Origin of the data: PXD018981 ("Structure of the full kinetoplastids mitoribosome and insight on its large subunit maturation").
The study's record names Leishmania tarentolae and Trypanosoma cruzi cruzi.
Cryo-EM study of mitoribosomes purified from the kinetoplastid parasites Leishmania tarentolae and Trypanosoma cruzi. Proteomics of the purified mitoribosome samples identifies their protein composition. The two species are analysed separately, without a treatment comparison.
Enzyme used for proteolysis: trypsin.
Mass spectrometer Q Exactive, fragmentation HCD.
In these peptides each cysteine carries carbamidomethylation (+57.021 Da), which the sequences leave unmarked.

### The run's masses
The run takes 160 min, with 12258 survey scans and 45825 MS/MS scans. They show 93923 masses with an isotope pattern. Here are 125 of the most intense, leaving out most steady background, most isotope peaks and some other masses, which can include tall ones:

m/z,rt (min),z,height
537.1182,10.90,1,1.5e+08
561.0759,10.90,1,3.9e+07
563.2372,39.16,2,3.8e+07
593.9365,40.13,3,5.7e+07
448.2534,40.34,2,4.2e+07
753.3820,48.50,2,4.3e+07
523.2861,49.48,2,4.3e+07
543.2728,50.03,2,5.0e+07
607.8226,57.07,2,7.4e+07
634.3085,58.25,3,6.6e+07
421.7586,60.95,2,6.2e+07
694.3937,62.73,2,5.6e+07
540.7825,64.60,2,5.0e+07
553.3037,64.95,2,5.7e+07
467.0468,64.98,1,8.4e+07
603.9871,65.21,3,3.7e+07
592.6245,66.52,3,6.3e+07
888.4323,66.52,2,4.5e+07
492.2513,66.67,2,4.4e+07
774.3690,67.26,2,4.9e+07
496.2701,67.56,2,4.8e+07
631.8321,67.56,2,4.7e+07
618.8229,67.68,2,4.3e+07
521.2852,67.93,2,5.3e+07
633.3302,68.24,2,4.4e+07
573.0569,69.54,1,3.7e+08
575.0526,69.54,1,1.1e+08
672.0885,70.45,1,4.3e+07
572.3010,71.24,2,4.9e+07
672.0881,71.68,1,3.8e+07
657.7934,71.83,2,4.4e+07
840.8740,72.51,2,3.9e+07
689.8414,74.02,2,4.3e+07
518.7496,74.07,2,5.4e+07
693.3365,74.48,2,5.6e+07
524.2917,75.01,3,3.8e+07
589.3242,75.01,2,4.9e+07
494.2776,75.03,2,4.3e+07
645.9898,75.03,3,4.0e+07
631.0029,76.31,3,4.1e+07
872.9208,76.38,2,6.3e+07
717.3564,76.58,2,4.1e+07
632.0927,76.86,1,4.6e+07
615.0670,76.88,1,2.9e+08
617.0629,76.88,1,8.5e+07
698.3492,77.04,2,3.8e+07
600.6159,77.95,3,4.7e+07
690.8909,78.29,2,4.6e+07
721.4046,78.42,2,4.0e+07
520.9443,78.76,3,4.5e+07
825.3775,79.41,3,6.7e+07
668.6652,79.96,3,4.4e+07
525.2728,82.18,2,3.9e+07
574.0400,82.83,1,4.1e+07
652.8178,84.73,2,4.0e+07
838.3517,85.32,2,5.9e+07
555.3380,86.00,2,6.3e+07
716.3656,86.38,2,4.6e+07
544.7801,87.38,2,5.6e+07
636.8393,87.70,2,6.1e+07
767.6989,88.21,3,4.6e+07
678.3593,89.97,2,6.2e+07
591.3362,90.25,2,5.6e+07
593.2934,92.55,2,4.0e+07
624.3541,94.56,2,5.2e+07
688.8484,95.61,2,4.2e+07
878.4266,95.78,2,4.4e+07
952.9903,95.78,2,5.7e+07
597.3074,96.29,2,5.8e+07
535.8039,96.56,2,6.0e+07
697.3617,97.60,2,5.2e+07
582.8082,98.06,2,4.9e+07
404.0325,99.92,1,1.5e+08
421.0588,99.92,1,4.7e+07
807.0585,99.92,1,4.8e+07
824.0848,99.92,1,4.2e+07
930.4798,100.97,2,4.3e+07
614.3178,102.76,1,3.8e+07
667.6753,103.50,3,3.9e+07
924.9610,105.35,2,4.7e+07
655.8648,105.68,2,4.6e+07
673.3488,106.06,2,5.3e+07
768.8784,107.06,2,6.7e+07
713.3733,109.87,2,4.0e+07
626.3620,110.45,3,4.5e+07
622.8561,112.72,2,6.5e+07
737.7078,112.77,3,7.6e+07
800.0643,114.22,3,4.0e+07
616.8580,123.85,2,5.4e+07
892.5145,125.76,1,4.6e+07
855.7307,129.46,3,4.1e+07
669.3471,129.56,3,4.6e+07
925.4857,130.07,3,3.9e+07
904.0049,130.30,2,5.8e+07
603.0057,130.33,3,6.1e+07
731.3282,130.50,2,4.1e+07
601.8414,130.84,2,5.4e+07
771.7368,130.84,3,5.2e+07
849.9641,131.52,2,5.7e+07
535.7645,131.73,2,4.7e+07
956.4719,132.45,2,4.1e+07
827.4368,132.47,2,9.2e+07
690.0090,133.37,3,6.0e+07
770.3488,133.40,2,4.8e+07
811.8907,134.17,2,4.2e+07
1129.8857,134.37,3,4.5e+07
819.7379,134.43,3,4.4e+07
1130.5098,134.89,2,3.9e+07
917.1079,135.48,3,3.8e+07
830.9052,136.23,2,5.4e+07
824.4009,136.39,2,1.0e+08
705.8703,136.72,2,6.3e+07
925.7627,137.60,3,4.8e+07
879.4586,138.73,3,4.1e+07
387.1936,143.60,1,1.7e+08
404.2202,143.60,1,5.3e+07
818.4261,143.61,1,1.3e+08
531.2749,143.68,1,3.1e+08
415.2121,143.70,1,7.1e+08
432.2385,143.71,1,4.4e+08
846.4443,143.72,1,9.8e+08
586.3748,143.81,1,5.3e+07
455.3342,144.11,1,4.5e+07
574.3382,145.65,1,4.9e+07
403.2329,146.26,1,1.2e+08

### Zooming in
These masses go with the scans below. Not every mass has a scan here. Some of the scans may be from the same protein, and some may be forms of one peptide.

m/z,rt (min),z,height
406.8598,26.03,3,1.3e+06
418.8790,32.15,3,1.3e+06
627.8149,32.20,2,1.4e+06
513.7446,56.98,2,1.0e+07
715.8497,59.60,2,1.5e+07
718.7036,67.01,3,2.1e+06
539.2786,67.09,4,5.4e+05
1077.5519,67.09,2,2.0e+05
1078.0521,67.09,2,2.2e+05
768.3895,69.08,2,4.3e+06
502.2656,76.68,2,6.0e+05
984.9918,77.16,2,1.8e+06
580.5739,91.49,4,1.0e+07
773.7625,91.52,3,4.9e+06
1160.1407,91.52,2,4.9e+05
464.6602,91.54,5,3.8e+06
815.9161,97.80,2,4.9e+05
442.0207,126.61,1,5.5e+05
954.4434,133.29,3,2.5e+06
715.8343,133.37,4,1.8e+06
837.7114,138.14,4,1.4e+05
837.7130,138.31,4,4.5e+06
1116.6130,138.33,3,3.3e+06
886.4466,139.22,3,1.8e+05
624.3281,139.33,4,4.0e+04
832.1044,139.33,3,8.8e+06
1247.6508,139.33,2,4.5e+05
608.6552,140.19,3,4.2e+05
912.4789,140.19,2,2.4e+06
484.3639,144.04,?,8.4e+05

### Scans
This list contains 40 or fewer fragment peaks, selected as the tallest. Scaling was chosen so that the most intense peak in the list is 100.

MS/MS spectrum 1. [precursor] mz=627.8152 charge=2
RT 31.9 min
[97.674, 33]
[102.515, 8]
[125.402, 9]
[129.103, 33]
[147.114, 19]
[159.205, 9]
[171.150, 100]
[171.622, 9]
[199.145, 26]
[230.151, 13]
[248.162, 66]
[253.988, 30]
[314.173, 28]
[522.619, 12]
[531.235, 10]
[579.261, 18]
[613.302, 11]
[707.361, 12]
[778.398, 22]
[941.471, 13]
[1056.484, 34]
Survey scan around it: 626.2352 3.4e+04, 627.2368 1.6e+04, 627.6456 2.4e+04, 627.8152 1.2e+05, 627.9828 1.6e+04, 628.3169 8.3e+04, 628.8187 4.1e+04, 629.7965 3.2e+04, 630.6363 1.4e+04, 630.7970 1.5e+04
Annotation: a(2)+ at 171.150, y(2)+ at 248.162, y(9)+ at 1056.484, y(1)-H2O+ at 129.103, b(3)+ at 314.173, b(2)+ at 199.145, y(7)+ at 778.398, y(1)+ at 147.114, y(5)+ at 579.261, y(8)+ at 941.471, y(2)-H2O+ at 230.151, y(6)+ at 707.361
Shortlist:
  VVDYAKDTDTK (99%)
Source protein: Uncharacterized protein (LtaPh_3307500, A0A640KQZ2)

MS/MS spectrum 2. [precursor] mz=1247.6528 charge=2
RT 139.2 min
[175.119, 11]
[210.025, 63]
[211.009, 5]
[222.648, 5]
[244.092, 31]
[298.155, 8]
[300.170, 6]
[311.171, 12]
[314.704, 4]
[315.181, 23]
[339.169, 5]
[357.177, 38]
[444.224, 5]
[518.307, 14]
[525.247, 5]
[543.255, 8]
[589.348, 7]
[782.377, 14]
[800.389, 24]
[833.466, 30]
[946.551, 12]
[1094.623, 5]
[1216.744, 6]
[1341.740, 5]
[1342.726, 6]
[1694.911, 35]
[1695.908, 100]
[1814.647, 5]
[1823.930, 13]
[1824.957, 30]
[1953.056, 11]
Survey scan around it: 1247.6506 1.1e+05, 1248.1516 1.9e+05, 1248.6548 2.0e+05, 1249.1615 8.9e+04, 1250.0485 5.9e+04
Annotation: b(3)+ at 357.177, y(14)+ at 1694.911, b(2)+ at 244.092, y(7)+ at 833.466, b(6)+ at 800.389, int. WK at 315.181, b(6)-H2O+ at 782.377, y(4)+ at 518.307, y(15)+ at 1823.930, y(8)+ at 946.551, y(1)+ at 175.119, b(4)+ at 543.255, y(5)+ at 589.348, int. IW at 300.170, b(4)-H2O+ at 525.247, y(11)+ at 1341.740, b(3)-H2O+ at 339.169, int. WKE at 444.224
Shortlist:
  ENIWKEPQQTFFLPFAPFVR (99%)
Source protein: Uncharacterized protein (LtaPh_3307500, A0A640KQZ2)

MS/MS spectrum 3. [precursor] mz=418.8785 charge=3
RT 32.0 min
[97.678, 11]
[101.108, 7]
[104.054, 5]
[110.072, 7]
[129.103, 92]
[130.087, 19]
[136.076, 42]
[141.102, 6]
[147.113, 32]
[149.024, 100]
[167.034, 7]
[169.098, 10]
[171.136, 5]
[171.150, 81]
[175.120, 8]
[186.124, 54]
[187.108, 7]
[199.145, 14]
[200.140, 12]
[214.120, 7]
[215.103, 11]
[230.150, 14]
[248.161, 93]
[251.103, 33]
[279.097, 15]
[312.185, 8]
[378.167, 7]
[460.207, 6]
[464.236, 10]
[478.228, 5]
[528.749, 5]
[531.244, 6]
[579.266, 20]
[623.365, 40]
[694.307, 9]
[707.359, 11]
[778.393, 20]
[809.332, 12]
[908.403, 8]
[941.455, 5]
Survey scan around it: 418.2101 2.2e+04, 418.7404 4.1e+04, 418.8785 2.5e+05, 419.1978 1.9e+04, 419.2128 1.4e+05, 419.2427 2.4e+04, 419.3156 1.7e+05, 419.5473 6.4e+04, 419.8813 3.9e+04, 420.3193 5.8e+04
The same neutral mass as scan 1, in a different charge state and at about the same time. Recurring here: that scan's b(2)+, y(1)+, y(2)+, y(5)+, y(6)+, y(7)+ and y(8)+.
Annotation: y(2)+ at 248.161, y(1)-H2O+ at 129.103, a(2)+ at 171.150, Y immonium at 136.076, int. DY-CO at 251.103, y(1)+ at 147.113, y(5)+ at 579.266, y(7)+ at 778.393, y(1)-NH3+ at 130.087, int. DY at 279.097, b(2)+ at 199.145, y(2)-H2O+ at 230.150, int. AK at 200.140, int. VD at 215.103, y(6)+ at 707.359, y(4)+ at 464.236, int. VDY at 378.167, int. VD-CO at 187.108, K immonium at 101.108, int. KDTD at 460.207, y(8)+ at 941.455, y(9)++ at 528.749, int. DYAK at 478.228
Shortlist:
  VVDYAKDTDTK (99%)
Source protein: Uncharacterized protein (LtaPh_3307500, A0A640KQZ2)

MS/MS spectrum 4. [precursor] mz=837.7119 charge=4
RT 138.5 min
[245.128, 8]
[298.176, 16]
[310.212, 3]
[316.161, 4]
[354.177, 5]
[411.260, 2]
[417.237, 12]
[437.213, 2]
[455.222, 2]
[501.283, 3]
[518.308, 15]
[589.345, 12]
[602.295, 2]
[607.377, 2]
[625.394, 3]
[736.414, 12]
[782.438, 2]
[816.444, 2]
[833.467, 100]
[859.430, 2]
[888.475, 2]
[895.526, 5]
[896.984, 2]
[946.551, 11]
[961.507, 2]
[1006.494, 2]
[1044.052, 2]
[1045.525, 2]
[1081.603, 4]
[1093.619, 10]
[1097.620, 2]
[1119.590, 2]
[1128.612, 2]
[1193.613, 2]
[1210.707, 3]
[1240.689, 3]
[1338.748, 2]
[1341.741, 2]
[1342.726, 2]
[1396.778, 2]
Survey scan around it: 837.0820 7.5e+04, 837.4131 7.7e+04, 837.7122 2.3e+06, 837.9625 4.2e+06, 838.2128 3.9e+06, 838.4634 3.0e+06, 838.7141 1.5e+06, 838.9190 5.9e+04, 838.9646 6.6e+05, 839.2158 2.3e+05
Compared with scan 2, the neutral mass is about 853.53 Da heavier. Recurring here: that scan's y(4)+, y(5)+, y(7)+, y(8)+ and y(11)+. Moved by the same mass: scan 2's b(2)+ to 1097.620 (b(10)+ here), b(3)+ to 1210.707 (b(11)+ here), b(4)+ to 1396.778 (b(12)+ here).
Annotation: y(7)+ at 833.467, b(3)-H2O+ at 298.176, y(4)+ at 518.308, y(6)+ at 736.414, y(5)+ at 589.345, y(7)++ at 417.237, y(8)+ at 946.551, y(9)+ at 1093.619, int. PF at 245.128, int. PQQ at 354.177, int. PLV at 310.212, y(10)+ at 1240.689, b(11)+ at 1210.707, y(4)-NH3+ at 501.283, b(6)+ at 625.394, y(11)+ at 1341.741, int. PQQT at 455.222, y(7)-NH3+ at 816.444, b(12)+ at 1396.778, b(10)+ at 1097.620, int. PLVT at 411.260, int. PQQTF at 602.295, b(19)-NH3++ at 1119.590, b(6)-H2O+ at 607.377
Shortlist:
  TTLPLVTKENIWKEPQQTFFLPFAPFVR (90%)
Source protein: Uncharacterized protein (LtaPh_3307500, A0A640KQZ2)

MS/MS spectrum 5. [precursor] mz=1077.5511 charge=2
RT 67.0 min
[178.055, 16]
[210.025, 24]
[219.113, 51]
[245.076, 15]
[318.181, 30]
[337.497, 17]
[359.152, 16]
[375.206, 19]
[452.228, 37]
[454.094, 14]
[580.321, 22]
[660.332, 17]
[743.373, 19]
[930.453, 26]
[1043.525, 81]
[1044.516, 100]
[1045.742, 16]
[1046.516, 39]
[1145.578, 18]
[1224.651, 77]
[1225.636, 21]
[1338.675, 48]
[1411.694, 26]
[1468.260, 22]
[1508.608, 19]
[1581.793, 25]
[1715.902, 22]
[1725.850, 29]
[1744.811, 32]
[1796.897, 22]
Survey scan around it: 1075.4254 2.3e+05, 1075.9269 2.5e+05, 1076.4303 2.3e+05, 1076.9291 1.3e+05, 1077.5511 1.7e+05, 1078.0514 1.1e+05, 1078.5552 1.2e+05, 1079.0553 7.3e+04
Annotation: y(10)+ at 1224.651, y(11)+ at 1338.675, y(3)+ at 452.228, y(16)+ at 1725.850, b(16)+ at 1411.694, b(11)+ at 930.453, y(14)+ at 1581.793, y(17)+ at 1796.897, y(4)+ at 580.321, y(5)+ at 743.373, b(8)+ at 660.332
Shortlist:
  GKTAAGSSGVNPGEVVYKYNR (90%)
Source protein: Uncharacterized protein (LtaPh_3307500, A0A640KQZ2)

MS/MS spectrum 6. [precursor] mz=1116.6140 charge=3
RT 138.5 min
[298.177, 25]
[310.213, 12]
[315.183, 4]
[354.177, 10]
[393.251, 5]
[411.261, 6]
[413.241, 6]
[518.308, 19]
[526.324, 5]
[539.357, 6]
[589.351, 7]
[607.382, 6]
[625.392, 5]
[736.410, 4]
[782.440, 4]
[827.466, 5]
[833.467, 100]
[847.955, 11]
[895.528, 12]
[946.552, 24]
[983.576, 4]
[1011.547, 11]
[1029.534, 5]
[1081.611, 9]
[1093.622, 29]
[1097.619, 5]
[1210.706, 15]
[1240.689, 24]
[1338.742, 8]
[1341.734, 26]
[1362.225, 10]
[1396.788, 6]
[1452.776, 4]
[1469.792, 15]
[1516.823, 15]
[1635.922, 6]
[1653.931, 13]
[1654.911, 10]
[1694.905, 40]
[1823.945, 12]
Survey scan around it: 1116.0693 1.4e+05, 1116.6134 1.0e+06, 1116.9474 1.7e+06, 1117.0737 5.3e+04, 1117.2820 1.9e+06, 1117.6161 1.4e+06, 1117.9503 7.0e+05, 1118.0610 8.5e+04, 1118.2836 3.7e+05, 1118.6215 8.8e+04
The same neutral mass as scan 4, at another charge and at about the same time. Recurring here: that scan's y(4)+, y(5)+, y(6)+, y(7)+, y(8)+, y(9)+, y(10)+ and y(11)+.
Annotation: y(7)+ at 833.467, y(14)+ at 1694.905, y(9)+ at 1093.622, y(11)+ at 1341.734, b(3)-H2O+ at 298.177, y(10)+ at 1240.689, y(8)+ at 946.552, y(4)+ at 518.308, y(25)++ at 1516.823, b(11)+ at 1210.706, y(12)+ at 1469.792, b(14)+ at 1653.931, int. PLV at 310.213, y(15)+ at 1823.945, y(14)++ at 847.955, y(25)+++ at 1011.547, int. PQQ at 354.177, y(22)++ at 1362.225, y(5)+ at 589.351, b(14)-H2O+ at 1635.922, b(6)-H2O+ at 607.382, b(4)+ at 413.241, b(12)+ at 1396.788, int. PLVTK at 539.357, int. PLVT at 411.261, b(10)+ at 1097.619, b(6)+ at 625.392, b(14)++ at 827.466, b(5)+ at 526.324, b(9)+ at 983.576, y(12)-NH3+ at 1452.776, y(6)+ at 736.410, int. WK at 315.183
Shortlist:
  TTLPLVTKENIWKEPQQTFFLPFAPFVR (99%)
Source protein: Uncharacterized protein (LtaPh_3307500, A0A640KQZ2)

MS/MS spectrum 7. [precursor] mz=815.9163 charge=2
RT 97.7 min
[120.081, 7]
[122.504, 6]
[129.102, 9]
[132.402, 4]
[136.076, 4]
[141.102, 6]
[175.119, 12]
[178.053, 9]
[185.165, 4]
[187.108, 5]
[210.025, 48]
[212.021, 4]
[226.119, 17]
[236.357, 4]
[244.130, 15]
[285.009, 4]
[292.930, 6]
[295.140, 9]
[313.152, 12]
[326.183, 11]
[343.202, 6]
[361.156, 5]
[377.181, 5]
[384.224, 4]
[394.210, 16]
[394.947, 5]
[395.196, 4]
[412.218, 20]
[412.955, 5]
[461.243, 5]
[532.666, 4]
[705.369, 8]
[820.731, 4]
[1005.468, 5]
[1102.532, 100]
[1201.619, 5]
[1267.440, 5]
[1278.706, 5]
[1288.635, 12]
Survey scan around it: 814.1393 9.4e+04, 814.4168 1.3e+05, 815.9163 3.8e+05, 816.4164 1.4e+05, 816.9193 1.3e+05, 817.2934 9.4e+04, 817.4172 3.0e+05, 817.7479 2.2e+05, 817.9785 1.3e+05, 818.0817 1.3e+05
Annotation: y(11)+ at 1102.532, b(5)-H2O+ at 412.218, b(3)-H2O+ at 226.119, b(3)+ at 244.130, y(13)+ at 1288.635, y(1)+ at 175.119, y(7)+ at 705.369, b(4)+ at 343.202, y(10)+ at 1005.468, y(5)+ at 461.243, y(12)+ at 1201.619, int. SV at 187.108
Shortlist:
  GSVVSVPANDIMGGATR (99%)
Source protein: Guanine nucleotide-binding protein subunit beta-like protein (LtaPh_2829800, A0A640KKK2)

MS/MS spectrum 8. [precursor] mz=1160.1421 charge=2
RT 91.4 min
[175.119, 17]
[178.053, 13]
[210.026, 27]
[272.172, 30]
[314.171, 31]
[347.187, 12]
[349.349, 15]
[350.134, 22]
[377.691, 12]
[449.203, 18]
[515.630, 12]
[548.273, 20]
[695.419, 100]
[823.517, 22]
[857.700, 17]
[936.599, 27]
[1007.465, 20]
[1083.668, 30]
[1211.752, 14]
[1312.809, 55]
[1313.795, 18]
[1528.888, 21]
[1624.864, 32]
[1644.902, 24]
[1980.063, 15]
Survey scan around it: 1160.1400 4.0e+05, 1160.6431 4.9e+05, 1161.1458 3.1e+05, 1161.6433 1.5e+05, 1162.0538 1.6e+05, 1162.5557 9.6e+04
Relative to scan 1, the neutral mass is about 1064.65 Da heavier. The peaks in common include scan 1's b(3)+. Moved by the same mass: scan 1's y(1)+ to 1211.752 (y(10)+ here), y(2)+ to 1312.809 (y(11)+ here).
Annotation: y(6)+ at 695.419, y(11)+ at 1312.809, b(14)+ at 1624.864, b(3)+ at 314.171, y(2)+ at 272.172, y(9)+ at 1083.668, y(8)+ at 936.599, y(7)+ at 823.517, int. DYA at 350.134, y(13)+ at 1528.888, b(9)+ at 1007.465, b(5)+ at 548.273, int. VDYA at 449.203, y(1)+ at 175.119, y(10)+ at 1211.752
Shortlist:
  VVDYAKDTDTKFLKPVNIPR (99%)
Source protein: Uncharacterized protein (LtaPh_3307500, A0A640KQZ2)

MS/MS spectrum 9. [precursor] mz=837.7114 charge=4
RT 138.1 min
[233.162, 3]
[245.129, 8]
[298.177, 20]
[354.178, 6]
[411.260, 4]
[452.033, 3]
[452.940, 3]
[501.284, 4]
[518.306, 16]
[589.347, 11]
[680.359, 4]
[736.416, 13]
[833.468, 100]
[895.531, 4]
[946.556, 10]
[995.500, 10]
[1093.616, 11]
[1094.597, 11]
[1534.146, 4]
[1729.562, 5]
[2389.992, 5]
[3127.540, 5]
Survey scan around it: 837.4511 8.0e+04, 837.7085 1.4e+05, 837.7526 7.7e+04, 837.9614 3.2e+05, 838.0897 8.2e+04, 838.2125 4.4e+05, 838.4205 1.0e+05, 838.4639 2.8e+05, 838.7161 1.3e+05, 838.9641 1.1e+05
Same precursor as scan 4 and at about the same time. Shared peaks include scan 4's y(4)+, y(5)+, y(6)+, y(7)+, y(8)+ and y(9)+.
Annotation: y(7)+ at 833.468, b(3)-H2O+ at 298.177, y(4)+ at 518.306, y(6)+ at 736.416, y(5)+ at 589.347, y(9)+ at 1093.616, y(8)+ at 946.556, int. PF at 245.129, int. PQQ at 354.178, y(4)-NH3+ at 501.284, int. PLVT at 411.260
Shortlist:
  TTLPLVTKENIWKEPQQTFFLPFAPFVR (60%)
Source protein: Uncharacterized protein (LtaPh_3307500, A0A640KQZ2), if the peptide is right

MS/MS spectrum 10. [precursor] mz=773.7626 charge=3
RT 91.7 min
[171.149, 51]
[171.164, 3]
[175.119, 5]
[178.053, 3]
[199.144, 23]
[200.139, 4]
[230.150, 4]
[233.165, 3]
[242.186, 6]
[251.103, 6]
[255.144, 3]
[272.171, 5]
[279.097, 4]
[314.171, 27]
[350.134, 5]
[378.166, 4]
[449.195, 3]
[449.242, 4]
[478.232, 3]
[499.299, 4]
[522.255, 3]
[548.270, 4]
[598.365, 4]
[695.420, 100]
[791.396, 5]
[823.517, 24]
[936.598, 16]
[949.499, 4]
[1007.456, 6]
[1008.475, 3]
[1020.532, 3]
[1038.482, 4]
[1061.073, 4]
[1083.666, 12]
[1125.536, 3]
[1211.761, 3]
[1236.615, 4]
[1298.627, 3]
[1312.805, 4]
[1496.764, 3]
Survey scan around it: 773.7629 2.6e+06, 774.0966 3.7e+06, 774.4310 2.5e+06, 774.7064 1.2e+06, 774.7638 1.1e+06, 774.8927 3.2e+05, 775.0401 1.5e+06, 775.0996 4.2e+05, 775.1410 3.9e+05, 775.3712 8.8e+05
The same neutral mass as scan 8, in a different charge state and at about the same time. Recurring here: scan 8's y(1)+, y(2)+, y(6)+, y(7)+, y(8)+, y(9)+, y(10)+ and y(11)+.
Annotation: y(6)+ at 695.420, a(2)+ at 171.149, b(3)+ at 314.171, y(7)+ at 823.517, b(2)+ at 199.144, y(8)+ at 936.598, y(9)+ at 1083.666, int. DY-CO at 251.103, int. LK at 242.186, y(2)+ at 272.171, y(1)+ at 175.119, int. DYA at 350.134, b(7)+ at 791.396, int. TK at 230.150, b(5)+ at 548.270, int. AK at 200.139, b(11)+ at 1236.615, y(4)+ at 499.299, int. DY at 279.097, y(11)+ at 1312.805, y(18)++ at 1061.073, int. VDY at 378.166, y(5)+ at 598.365, b(13)+ at 1496.764, y(2)-NH3+ at 255.144, y(10)+ at 1211.761, int. DYAK at 478.232
Shortlist:
  VVDYAKDTDTKFLKPVNIPR (99%)
Source protein: Uncharacterized protein (LtaPh_3307500, A0A640KQZ2)

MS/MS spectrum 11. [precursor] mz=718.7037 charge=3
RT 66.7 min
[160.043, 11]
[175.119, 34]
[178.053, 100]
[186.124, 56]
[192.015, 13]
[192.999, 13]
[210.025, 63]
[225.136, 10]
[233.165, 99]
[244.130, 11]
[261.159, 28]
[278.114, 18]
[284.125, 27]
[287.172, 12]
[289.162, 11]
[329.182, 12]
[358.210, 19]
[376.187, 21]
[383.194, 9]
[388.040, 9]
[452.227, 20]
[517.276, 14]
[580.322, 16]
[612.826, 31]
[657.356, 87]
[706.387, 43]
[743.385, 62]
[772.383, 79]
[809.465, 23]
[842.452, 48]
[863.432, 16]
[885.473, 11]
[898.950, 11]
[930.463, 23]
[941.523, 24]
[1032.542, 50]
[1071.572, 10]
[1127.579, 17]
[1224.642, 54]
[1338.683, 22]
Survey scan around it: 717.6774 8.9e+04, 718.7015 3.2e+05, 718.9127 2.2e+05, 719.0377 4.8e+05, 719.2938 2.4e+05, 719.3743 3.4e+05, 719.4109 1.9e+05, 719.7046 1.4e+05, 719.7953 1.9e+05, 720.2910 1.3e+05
Same neutral mass as scan 5, at another charge and at about the same time. The peaks in common include scan 5's b(11)+, y(3)+, y(4)+, y(5)+, y(10)+ and y(11)+.
Annotation: y(5)+ at 743.385, b(2)+ at 186.124, y(10)+ at 1224.642, y(6)+ at 842.452, y(1)+ at 175.119, y(10)++ at 612.826, int. PGE at 284.125, y(7)+ at 941.523, b(11)+ at 930.463, y(11)+ at 1338.683, y(3)+ at 452.227, b(4)+ at 358.210, y(9)+ at 1127.579, y(16)++ at 863.432, y(4)+ at 580.322, b(3)+ at 287.172, y(2)+ at 289.162, int. TAA at 244.130, y(17)++ at 898.950, int. PGEV at 383.194
Shortlist:
  GKTAAGSSGVNPGEVVYKYNR (99%)
Source protein: Uncharacterized protein (LtaPh_3307500, A0A640KQZ2)

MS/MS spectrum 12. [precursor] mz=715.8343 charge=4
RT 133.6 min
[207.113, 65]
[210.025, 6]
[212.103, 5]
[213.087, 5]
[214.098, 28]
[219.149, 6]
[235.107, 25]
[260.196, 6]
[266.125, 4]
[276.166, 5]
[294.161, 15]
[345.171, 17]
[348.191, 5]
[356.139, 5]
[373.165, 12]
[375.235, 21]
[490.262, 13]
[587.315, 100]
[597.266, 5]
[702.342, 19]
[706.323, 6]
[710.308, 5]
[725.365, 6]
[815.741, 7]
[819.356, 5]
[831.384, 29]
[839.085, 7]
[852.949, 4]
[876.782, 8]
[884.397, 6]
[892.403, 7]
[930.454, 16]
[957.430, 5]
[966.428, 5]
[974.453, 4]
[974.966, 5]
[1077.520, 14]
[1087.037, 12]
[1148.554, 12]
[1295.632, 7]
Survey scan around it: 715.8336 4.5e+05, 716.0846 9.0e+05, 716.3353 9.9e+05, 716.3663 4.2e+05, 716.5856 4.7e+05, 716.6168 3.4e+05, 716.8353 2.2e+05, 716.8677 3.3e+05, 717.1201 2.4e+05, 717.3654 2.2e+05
Annotation: y(5)+ at 587.315, y(7)+ at 831.384, y(3)+ at 375.235, y(6)+ at 702.342, a(2)+ at 345.171, y(8)+ at 930.454, y(5)++ at 294.161, y(9)+ at 1077.520, y(4)+ at 490.262, y(10)+ at 1148.554, b(2)+ at 373.165, b(14)++ at 892.403, y(11)+ at 1295.632, int. DP at 213.087, b(11)-H2O++ at 710.308, y(2)+ at 276.166, b(15)-NH3++ at 957.430, int. HQ at 266.125
Shortlist:
  WWVSNDHEFVHQFAFVEDPDVTR (99%)
Source protein: Uncharacterized protein (LtaPh_3307500, A0A640KQZ2)

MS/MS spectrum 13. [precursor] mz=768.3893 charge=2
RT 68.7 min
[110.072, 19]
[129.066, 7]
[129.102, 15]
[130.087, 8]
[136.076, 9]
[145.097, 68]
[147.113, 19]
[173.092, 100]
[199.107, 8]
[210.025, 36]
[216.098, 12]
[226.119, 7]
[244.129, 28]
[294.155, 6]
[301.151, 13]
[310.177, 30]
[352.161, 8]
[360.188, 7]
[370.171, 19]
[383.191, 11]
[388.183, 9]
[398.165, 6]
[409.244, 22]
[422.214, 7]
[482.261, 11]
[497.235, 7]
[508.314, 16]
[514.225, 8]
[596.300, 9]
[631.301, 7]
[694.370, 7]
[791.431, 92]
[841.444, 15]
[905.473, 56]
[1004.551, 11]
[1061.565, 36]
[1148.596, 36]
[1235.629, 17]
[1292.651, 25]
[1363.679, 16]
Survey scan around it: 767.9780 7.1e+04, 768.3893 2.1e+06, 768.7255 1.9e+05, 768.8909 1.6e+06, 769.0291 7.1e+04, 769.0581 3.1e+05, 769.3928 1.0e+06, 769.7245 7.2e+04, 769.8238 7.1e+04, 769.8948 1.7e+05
Annotation: b(2)+ at 173.092, y(7)+ at 791.431, a(2)+ at 145.097, y(8)+ at 905.473, y(10)+ at 1061.565, y(11)+ at 1148.596, y(2)+ at 310.177, b(3)+ at 244.129, y(13)+ at 1292.651, y(3)+ at 409.244, y(1)+ at 147.113, b(5)-H2O+ at 370.171, y(12)+ at 1235.629, y(14)+ at 1363.679, y(4)+ at 508.314, y(1)-H2O+ at 129.102, b(4)+ at 301.151, int. AGS at 216.098, int. PGEV at 383.191, int. PGEVV at 482.261, y(9)+ at 1004.551, Y immonium at 136.076, b(5)+ at 388.183, b(7)-H2O+ at 514.225, y(1)-NH3+ at 130.087, b(8)+ at 631.301, b(3)-H2O+ at 226.119, int. AG at 129.066, a(5)+ at 360.188, int. NPGE at 398.165
Shortlist:
  TAAGSSGVNPGEVVYK (99%)
Source protein: Uncharacterized protein (LtaPh_3307500, A0A640KQZ2)

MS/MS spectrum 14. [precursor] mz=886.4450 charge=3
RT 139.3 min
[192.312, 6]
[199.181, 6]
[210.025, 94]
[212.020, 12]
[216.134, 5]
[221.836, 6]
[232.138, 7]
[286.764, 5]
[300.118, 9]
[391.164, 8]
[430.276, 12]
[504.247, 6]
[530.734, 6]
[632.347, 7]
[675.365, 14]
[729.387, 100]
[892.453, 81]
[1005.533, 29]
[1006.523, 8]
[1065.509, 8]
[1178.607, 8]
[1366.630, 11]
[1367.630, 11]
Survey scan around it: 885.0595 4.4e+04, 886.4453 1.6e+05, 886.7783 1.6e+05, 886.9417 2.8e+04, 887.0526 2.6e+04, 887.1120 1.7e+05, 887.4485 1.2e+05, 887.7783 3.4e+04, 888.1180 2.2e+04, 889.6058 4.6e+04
Annotation: y(7)+ at 729.387, y(8)+ at 892.453, y(9)+ at 1005.533, b(7)+ at 675.365, y(4)+ at 430.276, y(12)+ isotope at 1367.630, y(12)+ at 1366.630, int. PSD at 300.118, b(10)+ at 1065.509, b(11)+ at 1178.607, y(2)+ at 232.138, int. FENI at 504.247, b(2)+ at 216.134
Shortlist:
  SKTSTAVFENILDDMIYPSDVVGR (90%)
Source protein: 40S ribosomal protein S7 (LtaPh_0104300, A0A640K785)

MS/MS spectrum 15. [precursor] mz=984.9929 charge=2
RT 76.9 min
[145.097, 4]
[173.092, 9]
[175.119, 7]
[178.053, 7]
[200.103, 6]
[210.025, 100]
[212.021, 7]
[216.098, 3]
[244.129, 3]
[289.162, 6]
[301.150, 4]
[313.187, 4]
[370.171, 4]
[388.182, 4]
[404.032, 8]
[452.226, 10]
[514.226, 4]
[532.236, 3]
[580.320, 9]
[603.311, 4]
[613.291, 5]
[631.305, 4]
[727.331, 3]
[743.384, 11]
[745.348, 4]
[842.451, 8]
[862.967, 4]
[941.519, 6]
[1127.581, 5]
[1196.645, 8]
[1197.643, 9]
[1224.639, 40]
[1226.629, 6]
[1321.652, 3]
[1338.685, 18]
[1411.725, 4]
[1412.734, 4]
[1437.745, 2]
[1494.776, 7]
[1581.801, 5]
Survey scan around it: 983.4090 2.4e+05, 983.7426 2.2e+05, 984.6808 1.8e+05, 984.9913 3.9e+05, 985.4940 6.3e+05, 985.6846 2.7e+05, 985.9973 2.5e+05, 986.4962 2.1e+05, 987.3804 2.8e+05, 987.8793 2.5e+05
Relative to scan 5, the neutral mass is about 185.12 Da lighter. The peaks in common include scan 5's y(3)+, y(4)+, y(5)+, y(10)+, y(11)+ and y(14)+. Moved by the same mass: scan 5's b(11)+ to 745.348 (b(9)+ here).
Annotation: y(10)+ at 1224.639, y(11)+ at 1338.685, y(5)+ at 743.384, y(3)+ at 452.226, b(2)+ at 173.092, y(4)+ at 580.320, y(6)+ at 842.451, y(13)+ at 1494.776, y(1)+ at 175.119, y(2)+ at 289.162, int. AAG at 200.103, y(7)+ at 941.519, b(8)-H2O+ at 613.291, y(9)+ at 1127.581, y(14)+ at 1581.801, b(5)-H2O+ at 370.171, b(7)-H2O+ at 514.226, b(9)+ at 745.348, b(8)+ at 631.305, a(2)+ at 145.097, b(4)+ at 301.150, b(5)+ at 388.182, a(8)+ at 603.311, b(7)+ at 532.236, b(3)+ at 244.129, y(11)-NH3+ at 1321.652, b(9)-H2O+ at 727.331, int. AGS at 216.098, y(12)+ at 1437.745
Shortlist:
  TAAGSSGVNPGEVVYKYNR (99%)
Source protein: Uncharacterized protein (LtaPh_3307500, A0A640KQZ2)

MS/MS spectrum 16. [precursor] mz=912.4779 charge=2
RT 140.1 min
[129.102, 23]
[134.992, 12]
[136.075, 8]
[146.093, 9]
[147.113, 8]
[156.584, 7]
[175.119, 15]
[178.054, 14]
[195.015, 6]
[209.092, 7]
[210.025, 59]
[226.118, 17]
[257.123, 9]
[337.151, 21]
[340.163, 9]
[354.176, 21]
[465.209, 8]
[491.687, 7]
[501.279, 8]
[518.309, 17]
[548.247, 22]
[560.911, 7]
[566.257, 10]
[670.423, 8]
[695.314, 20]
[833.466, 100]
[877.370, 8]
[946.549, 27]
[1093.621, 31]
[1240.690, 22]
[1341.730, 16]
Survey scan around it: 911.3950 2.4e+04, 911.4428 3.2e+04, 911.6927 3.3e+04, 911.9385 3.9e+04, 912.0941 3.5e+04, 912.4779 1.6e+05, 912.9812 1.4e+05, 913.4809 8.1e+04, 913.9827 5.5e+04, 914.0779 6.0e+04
Relative to scan 2, the neutral mass is about 670.35 Da lighter. Shared peaks include scan 2's y(1)+, y(4)+, y(7)+, y(8)+ and y(11)+.
Annotation: y(7)+ at 833.466, y(9)+ at 1093.621, y(8)+ at 946.549, y(10)+ at 1240.690, b(3)-H2O+ at 337.151, int. PQQ at 354.176, y(4)+ at 518.309, int. PQ at 226.118, y(11)+ at 1341.730, y(1)+ at 175.119, b(5)-H2O+ at 566.257, int. QQ at 257.123, y(4)-NH3+ at 501.279, b(4)-H2O+ at 465.209, b(2)-H2O+ at 209.092
Shortlist:
  EPQQTFFLPFAPFVR (99%)
Source protein: Uncharacterized protein (LtaPh_3307500, A0A640KQZ2)

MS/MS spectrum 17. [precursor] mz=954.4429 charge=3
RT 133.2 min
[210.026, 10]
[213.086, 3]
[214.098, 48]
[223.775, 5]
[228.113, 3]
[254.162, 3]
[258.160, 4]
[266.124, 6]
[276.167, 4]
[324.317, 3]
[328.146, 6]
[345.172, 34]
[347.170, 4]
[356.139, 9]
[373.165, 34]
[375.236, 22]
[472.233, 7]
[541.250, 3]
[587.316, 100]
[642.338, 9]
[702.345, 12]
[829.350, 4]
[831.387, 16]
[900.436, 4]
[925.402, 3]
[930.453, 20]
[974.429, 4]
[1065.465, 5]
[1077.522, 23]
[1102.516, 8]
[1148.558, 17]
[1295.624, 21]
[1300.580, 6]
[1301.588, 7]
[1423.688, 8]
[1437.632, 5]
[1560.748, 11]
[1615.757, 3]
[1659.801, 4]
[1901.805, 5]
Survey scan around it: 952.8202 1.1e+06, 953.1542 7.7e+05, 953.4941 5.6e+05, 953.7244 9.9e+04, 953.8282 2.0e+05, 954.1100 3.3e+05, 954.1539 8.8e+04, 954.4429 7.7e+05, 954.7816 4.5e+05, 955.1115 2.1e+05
Annotation: y(5)+ at 587.316, b(2)+ at 373.165, a(2)+ at 345.172, y(9)+ at 1077.522, y(3)+ at 375.236, y(11)+ at 1295.624, y(8)+ at 930.453, y(10)+ at 1148.558, y(7)+ at 831.387, y(6)+ at 702.345, y(13)+ at 1560.748, y(12)+ at 1423.688, b(10)+ isotope at 1301.588, b(3)+ at 472.233, int. HQ at 266.124, b(10)+ at 1300.580, b(11)+ at 1437.632, y(2)+ at 276.167, y(2)-H2O+ at 258.160, y(14)+ at 1659.801, int. QFA at 347.170, b(7)+ at 925.402, int. DP at 213.086, b(4)-H2O+ at 541.250
Shortlist:
  WWVSNDHEFVHQFAFVEDPDVTR selected as M+1 (99%)
Source protein: Uncharacterized protein (LtaPh_3307500, A0A640KQZ2)

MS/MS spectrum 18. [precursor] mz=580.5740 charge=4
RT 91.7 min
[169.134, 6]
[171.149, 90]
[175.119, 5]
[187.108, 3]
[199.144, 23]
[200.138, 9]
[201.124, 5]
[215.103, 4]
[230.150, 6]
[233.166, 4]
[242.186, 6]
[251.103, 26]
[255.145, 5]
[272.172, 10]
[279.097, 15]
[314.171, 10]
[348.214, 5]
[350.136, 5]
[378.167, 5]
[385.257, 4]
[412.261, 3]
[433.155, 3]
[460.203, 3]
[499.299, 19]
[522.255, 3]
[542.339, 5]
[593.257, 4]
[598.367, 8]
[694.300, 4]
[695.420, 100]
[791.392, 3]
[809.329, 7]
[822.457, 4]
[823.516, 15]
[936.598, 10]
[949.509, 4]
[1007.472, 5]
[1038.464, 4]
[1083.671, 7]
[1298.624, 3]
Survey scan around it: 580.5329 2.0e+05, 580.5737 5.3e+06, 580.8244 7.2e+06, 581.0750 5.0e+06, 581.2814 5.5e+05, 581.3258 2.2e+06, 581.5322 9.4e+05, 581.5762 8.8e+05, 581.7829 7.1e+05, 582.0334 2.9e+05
The same neutral mass as scan 10, at another charge and at about the same time. Recurring here: that scan's y(1)+, y(2)+, y(4)+, y(5)+, y(6)+, y(7)+, y(8)+ and y(9)+.
Annotation: y(6)+ at 695.420, a(2)+ at 171.149, int. DY-CO at 251.103, b(2)+ at 199.144, y(4)+ at 499.299, y(7)+ at 823.516, int. DY at 279.097, y(8)+ at 936.598, b(3)+ at 314.171, y(2)+ at 272.172, int. AK at 200.138, y(5)+ at 598.367, y(9)+ at 1083.671, int. LK at 242.186, int. TK at 230.150, b(9)+ at 1007.472, y(9)++ at 542.339, y(1)+ at 175.119, y(2)-NH3+ at 255.145, y(6)++ at 348.214, int. VDY at 378.167, int. DYA at 350.136, y(14)++ at 822.457, y(3)+ at 385.257, int. VD at 215.103, int. KDTD at 460.203, y(7)++ at 412.261, int. VD-CO at 187.108, b(7)+ at 791.392, int. DTDT at 433.155
Shortlist:
  VVDYAKDTDTKFLKPVNIPR (99%)
Source protein: Uncharacterized protein (LtaPh_3307500, A0A640KQZ2)

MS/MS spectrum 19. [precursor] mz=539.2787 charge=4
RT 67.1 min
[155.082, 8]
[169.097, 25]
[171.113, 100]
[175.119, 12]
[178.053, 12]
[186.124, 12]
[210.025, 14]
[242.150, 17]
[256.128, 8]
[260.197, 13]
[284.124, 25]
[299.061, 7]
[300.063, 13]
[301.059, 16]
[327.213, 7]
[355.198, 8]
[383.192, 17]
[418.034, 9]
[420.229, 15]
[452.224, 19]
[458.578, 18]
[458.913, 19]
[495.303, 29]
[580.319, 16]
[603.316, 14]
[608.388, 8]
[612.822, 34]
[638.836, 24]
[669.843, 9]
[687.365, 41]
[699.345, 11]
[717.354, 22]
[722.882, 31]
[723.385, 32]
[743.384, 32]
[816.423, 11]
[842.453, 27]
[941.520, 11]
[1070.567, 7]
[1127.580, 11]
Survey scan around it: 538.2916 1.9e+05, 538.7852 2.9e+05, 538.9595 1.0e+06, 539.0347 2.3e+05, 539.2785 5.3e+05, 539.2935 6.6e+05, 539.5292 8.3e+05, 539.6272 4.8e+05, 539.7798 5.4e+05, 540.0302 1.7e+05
Same neutral mass as scan 5, in a different charge state and at about the same time. The peaks in common include scan 5's y(3)+, y(4)+ and y(5)+.
Annotation: y(10)++ at 612.822, y(5)+ at 743.384, y(6)+ at 842.453, int. PGE at 284.124, b(2)-NH3+ at 169.097, b(9)+ at 717.354, y(3)+ at 452.224, int. PGEV at 383.192, y(4)+ at 580.319, y(1)+ at 175.119, b(2)+ at 186.124, y(9)+ at 1127.580, b(9)-H2O+ at 699.345, b(10)+ at 816.423, y(7)+ at 941.520, y(11)++ at 669.843, y(8)+ at 1070.567
Shortlist:
  GKTAAGSSGVNPGEVVYKYNR (99%)
Source protein: Uncharacterized protein (LtaPh_3307500, A0A640KQZ2)

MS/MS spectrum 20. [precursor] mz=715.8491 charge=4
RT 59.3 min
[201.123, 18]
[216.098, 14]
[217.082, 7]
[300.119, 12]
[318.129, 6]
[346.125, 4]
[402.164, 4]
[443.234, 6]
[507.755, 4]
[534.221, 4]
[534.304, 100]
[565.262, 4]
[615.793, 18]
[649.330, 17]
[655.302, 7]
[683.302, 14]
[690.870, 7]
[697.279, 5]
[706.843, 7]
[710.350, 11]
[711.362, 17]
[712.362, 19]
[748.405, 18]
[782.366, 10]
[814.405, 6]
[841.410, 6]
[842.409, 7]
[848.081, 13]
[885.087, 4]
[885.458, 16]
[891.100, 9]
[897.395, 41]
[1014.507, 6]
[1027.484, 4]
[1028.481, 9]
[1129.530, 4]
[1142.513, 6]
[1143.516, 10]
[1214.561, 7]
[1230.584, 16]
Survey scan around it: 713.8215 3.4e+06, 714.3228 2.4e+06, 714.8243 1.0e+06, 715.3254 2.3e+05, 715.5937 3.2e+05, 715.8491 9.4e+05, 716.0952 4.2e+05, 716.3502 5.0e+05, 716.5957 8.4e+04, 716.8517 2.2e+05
Annotation: b(8)+ at 897.395, b(2)+ at 201.123, p-H2O++++ at 711.362, b(6)+ at 683.302, b(7)+ at 782.366, y(5)+ at 655.302
Shortlist:
  VTNACHVDGLEKTCLAIVSHYESTR (60%)
Source protein: PH domain-containing protein (C3747_241g39, A0A2V2VTH8, Trypanosoma cruzi), if the peptide is right
Further peaks fit a co-eluting peptide: TVTDEHVDPYVR/2 at m/z 715.85, with y(4)+ at 534.304, y(5)+ at 649.330, y(6)+ at 748.405, y(7)+ at 885.458, y(8)+ at 1014.507, y(9)+ at 1129.530, y(10)+ at 1230.584

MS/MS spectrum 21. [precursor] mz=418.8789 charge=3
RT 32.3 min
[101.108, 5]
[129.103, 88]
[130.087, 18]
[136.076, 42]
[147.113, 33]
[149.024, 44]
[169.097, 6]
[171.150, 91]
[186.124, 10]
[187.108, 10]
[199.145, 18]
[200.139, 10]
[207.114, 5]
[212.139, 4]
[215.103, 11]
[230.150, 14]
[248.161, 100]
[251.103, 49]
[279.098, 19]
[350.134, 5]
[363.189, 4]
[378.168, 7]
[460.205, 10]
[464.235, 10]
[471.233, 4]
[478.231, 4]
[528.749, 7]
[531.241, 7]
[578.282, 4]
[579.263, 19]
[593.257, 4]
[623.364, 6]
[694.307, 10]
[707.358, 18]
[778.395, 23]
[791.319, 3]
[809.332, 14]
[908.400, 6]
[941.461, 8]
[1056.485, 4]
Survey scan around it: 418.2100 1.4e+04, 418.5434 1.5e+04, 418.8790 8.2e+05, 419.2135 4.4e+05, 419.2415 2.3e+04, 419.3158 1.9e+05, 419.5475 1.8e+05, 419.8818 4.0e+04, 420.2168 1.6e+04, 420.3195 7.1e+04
Same neutral mass as scan 1, in a different charge state and at about the same time. The peaks in common include that scan's b(2)+, y(1)+, y(2)+, y(5)+, y(6)+, y(7)+, y(8)+ and y(9)+.
Annotation: y(2)+ at 248.161, a(2)+ at 171.150, y(1)-H2O+ at 129.103, int. DY-CO at 251.103, Y immonium at 136.076, y(1)+ at 147.113, y(7)+ at 778.395, int. DY at 279.098, y(5)+ at 579.263, b(2)+ at 199.145, y(1)-NH3+ at 130.087, y(6)+ at 707.358, y(2)-H2O+ at 230.150, int. VD at 215.103, int. KDTD at 460.205, int. AK at 200.139, y(4)+ at 464.235, int. VD-CO at 187.108, y(8)+ at 941.461, int. VDY at 378.168, y(9)++ at 528.749, int. DYA at 350.134, K immonium at 101.108, y(3)+ at 363.189, y(8)++ at 471.233, y(10)++ at 578.282, int. DYAK at 478.231, y(9)+ at 1056.485
Shortlist:
  VVDYAKDTDTK (99%)
Source protein: Uncharacterized protein (LtaPh_3307500, A0A640KQZ2)

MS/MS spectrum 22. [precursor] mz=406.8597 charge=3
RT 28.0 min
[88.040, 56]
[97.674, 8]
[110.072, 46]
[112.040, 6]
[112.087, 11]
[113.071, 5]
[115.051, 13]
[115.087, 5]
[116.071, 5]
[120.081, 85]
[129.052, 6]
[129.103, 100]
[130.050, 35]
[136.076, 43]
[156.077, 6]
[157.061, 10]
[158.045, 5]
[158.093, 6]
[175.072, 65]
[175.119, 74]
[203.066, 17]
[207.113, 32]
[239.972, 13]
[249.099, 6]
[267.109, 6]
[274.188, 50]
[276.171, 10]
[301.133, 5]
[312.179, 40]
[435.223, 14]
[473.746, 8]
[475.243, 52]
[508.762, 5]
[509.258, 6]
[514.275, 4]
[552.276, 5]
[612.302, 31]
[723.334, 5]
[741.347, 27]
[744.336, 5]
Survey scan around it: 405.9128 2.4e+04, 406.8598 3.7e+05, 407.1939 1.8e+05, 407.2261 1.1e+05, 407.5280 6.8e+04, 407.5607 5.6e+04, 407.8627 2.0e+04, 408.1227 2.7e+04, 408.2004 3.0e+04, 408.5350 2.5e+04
Annotation: F immonium at 120.081, y(1)+ at 175.119, a(2)+ at 175.072, a(1)+ at 88.040, y(3)+ at 475.243, H immonium at 110.072, Y immonium at 136.076, y(2)+ at 312.179, y(4)+ at 612.302, y(5)+ at 741.347, b(2)+ at 203.066, y(6)++ at 435.223, R-NH3 immonium at 112.087, int. FK at 276.171, int. EH-H2O at 249.099, int. EH at 267.109, y(1)-NH3+ at 158.093, int. HY at 301.133, b(6)+ at 744.336, y(5)-H2O+ at 723.334, y(7)++ at 508.762, y(8)++ at 552.276
Shortlist:
  DSFKEHYHR (99%)
Source protein: Uncharacterized protein (LtaPh_3307500, A0A640KQZ2)

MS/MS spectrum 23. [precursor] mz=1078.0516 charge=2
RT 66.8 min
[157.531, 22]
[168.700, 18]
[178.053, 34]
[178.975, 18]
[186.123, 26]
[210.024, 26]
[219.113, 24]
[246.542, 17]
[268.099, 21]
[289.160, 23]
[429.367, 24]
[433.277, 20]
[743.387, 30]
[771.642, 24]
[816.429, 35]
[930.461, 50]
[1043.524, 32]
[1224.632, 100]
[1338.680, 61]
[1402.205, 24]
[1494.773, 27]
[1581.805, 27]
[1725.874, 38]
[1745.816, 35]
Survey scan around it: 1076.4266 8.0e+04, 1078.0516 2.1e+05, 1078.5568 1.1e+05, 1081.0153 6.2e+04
Annotation: y(10)+ at 1224.632, y(11)+ at 1338.680, b(11)+ at 930.461, y(16)+ at 1725.874, b(10)+ at 816.429, y(5)+ at 743.387, y(13)+ at 1494.773, y(14)+ at 1581.805, b(2)+ at 186.123, y(2)+ at 289.160
Shortlist:
  GKTAAGSSGVNPGEVVYKYNR selected as M+1 (90%)
Source protein: Uncharacterized protein (LtaPh_3307500, A0A640KQZ2)

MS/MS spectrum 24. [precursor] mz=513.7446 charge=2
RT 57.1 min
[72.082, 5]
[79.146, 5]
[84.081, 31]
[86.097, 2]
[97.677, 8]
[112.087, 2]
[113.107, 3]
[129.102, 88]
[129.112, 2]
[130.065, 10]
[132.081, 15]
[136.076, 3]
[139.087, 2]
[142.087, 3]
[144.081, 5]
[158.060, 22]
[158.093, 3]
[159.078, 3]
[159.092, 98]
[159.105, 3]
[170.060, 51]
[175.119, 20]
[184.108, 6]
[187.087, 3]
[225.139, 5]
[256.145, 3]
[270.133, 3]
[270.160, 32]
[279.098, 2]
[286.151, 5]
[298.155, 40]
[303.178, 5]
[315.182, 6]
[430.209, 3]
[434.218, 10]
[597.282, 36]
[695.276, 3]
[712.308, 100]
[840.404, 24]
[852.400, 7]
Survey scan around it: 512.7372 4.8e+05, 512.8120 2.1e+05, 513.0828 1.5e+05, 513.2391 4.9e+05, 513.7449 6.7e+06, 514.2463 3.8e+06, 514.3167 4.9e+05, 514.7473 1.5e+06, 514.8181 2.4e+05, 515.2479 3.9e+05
Annotation: y(5)+ at 712.308, W immonium at 159.092, b(2)-NH3+ at 298.155, y(4)+ at 597.282, K-NH3 immonium at 84.081, y(6)+ at 840.404, y(1)+ at 175.119, y(3)+ at 434.218, b(2)+ at 315.182, y(2)+ at 303.178, y(2)-NH3+ at 286.151, Y immonium at 136.076, y(1)-NH3+ at 158.093, b(3)+ at 430.209, y(5)-NH3+ at 695.276, int. DY at 279.098, R-NH3 immonium at 112.087, R immonium at 129.112
Shortlist:
  WKDYMQR (99%)
Source protein: Uncharacterized protein (LtaPh_3307500, A0A640KQZ2)

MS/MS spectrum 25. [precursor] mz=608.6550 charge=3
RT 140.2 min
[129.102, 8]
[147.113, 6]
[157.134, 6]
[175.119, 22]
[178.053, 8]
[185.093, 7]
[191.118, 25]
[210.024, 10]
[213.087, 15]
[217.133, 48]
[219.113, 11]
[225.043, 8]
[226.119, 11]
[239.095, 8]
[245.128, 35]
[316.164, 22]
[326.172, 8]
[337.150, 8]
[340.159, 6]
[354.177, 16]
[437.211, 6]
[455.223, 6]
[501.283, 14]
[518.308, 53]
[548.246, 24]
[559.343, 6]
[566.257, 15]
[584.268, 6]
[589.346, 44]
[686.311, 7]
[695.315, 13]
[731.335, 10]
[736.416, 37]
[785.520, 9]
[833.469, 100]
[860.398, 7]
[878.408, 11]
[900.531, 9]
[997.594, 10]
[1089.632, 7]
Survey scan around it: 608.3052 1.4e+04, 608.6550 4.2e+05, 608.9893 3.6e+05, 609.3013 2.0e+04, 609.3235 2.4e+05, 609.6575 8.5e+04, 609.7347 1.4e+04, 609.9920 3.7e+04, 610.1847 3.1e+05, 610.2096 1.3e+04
The same neutral mass as scan 16, in a different charge state and at about the same time. Shared peaks include that scan's y(1)+, y(4)+ and y(7)+.
Annotation: y(7)+ at 833.469, y(4)+ at 518.308, int. PF-CO at 217.133, y(5)+ at 589.346, y(6)+ at 736.416, int. PF at 245.128, int. FA-CO at 191.118, int. PFA at 316.164, y(1)+ at 175.119, int. PQQ at 354.177, b(5)-H2O+ at 566.257, y(4)-NH3+ at 501.283, int. PQ at 226.119, int. FA at 219.113, b(7)+ at 878.408, b(6)+ at 731.335, b(3)-H2O+ at 337.150, b(7)-H2O+ at 860.398, b(5)+ at 584.268, int. PQQT at 455.223
Shortlist:
  EPQQTFFLPFAPFVR (99%)
Source protein: Uncharacterized protein (LtaPh_3307500, A0A640KQZ2)

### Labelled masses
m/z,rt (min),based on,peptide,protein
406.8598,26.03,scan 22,DSFKEHYHR,Uncharacterized protein (A0A640KQZ2)
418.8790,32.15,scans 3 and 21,VVDYAKDTDTK,Uncharacterized protein (A0A640KQZ2)
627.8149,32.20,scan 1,VVDYAKDTDTK,Uncharacterized protein (A0A640KQZ2)
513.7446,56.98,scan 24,WKDYMQR,Uncharacterized protein (A0A640KQZ2)
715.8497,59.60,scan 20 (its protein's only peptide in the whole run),VTNACHVDGLEKTCLAIVSHYESTR (uncertain),"PH domain-containing protein (A0A2V2VTH8), if the peptide is right (rests on one peptide)"
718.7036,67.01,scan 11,GKTAAGSSGVNPGEVVYKYNR,Uncharacterized protein (A0A640KQZ2)
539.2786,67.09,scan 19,GKTAAGSSGVNPGEVVYKYNR,Uncharacterized protein (A0A640KQZ2)
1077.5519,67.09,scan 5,GKTAAGSSGVNPGEVVYKYNR,Uncharacterized protein (A0A640KQZ2)
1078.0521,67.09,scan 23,GKTAAGSSGVNPGEVVYKYNR selected as M+1,Uncharacterized protein (A0A640KQZ2)
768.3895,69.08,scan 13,TAAGSSGVNPGEVVYK,Uncharacterized protein (A0A640KQZ2)
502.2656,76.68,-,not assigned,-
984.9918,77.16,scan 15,TAAGSSGVNPGEVVYKYNR,Uncharacterized protein (A0A640KQZ2)
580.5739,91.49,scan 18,VVDYAKDTDTKFLKPVNIPR,Uncharacterized protein (A0A640KQZ2)
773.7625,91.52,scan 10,VVDYAKDTDTKFLKPVNIPR,Uncharacterized protein (A0A640KQZ2)
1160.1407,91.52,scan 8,VVDYAKDTDTKFLKPVNIPR,Uncharacterized protein (A0A640KQZ2)
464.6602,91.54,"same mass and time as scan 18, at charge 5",VVDYAKDTDTKFLKPVNIPR,Uncharacterized protein (A0A640KQZ2)
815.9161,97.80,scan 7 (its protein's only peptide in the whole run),GSVVSVPANDIMGGATR,Guanine nucleotide-binding protein subunit beta-like protein (A0A640KKK2) (rests on one peptide)
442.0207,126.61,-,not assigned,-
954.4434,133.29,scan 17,WWVSNDHEFVHQFAFVEDPDVTR selected as M+1,Uncharacterized protein (A0A640KQZ2)
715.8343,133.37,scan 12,WWVSNDHEFVHQFAFVEDPDVTR,Uncharacterized protein (A0A640KQZ2)
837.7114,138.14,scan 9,TTLPLVTKENIWKEPQQTFFLPFAPFVR (uncertain),"Uncharacterized protein (A0A640KQZ2), if the peptide is right"
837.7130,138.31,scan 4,TTLPLVTKENIWKEPQQTFFLPFAPFVR,Uncharacterized protein (A0A640KQZ2)
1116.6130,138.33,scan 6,TTLPLVTKENIWKEPQQTFFLPFAPFVR,Uncharacterized protein (A0A640KQZ2)
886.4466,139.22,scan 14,SKTSTAVFENILDDMIYPSDVVGR,40S ribosomal protein S7 (A0A640K785)
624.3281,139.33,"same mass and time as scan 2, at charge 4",ENIWKEPQQTFFLPFAPFVR,Uncharacterized protein (A0A640KQZ2)
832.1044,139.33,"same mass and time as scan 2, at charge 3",ENIWKEPQQTFFLPFAPFVR,Uncharacterized protein (A0A640KQZ2)
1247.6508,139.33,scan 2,ENIWKEPQQTFFLPFAPFVR,Uncharacterized protein (A0A640KQZ2)
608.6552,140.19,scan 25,EPQQTFFLPFAPFVR,Uncharacterized protein (A0A640KQZ2)
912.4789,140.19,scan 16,EPQQTFFLPFAPFVR,Uncharacterized protein (A0A640KQZ2)
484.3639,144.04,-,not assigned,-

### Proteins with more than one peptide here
- Scans 1, 2, 3, 4, 5, 6, 8, 10, 11, 12, 13, 15, 16, 17, 18, 19, 21, 22, 23, 24 and 25: 11 peptides of Uncharacterized protein (LtaPh_3307500, A0A640KQZ2). These scans cover residues 72-80, 105-148 and 152-206 of its 216 residues. Scan 9 may belong here too.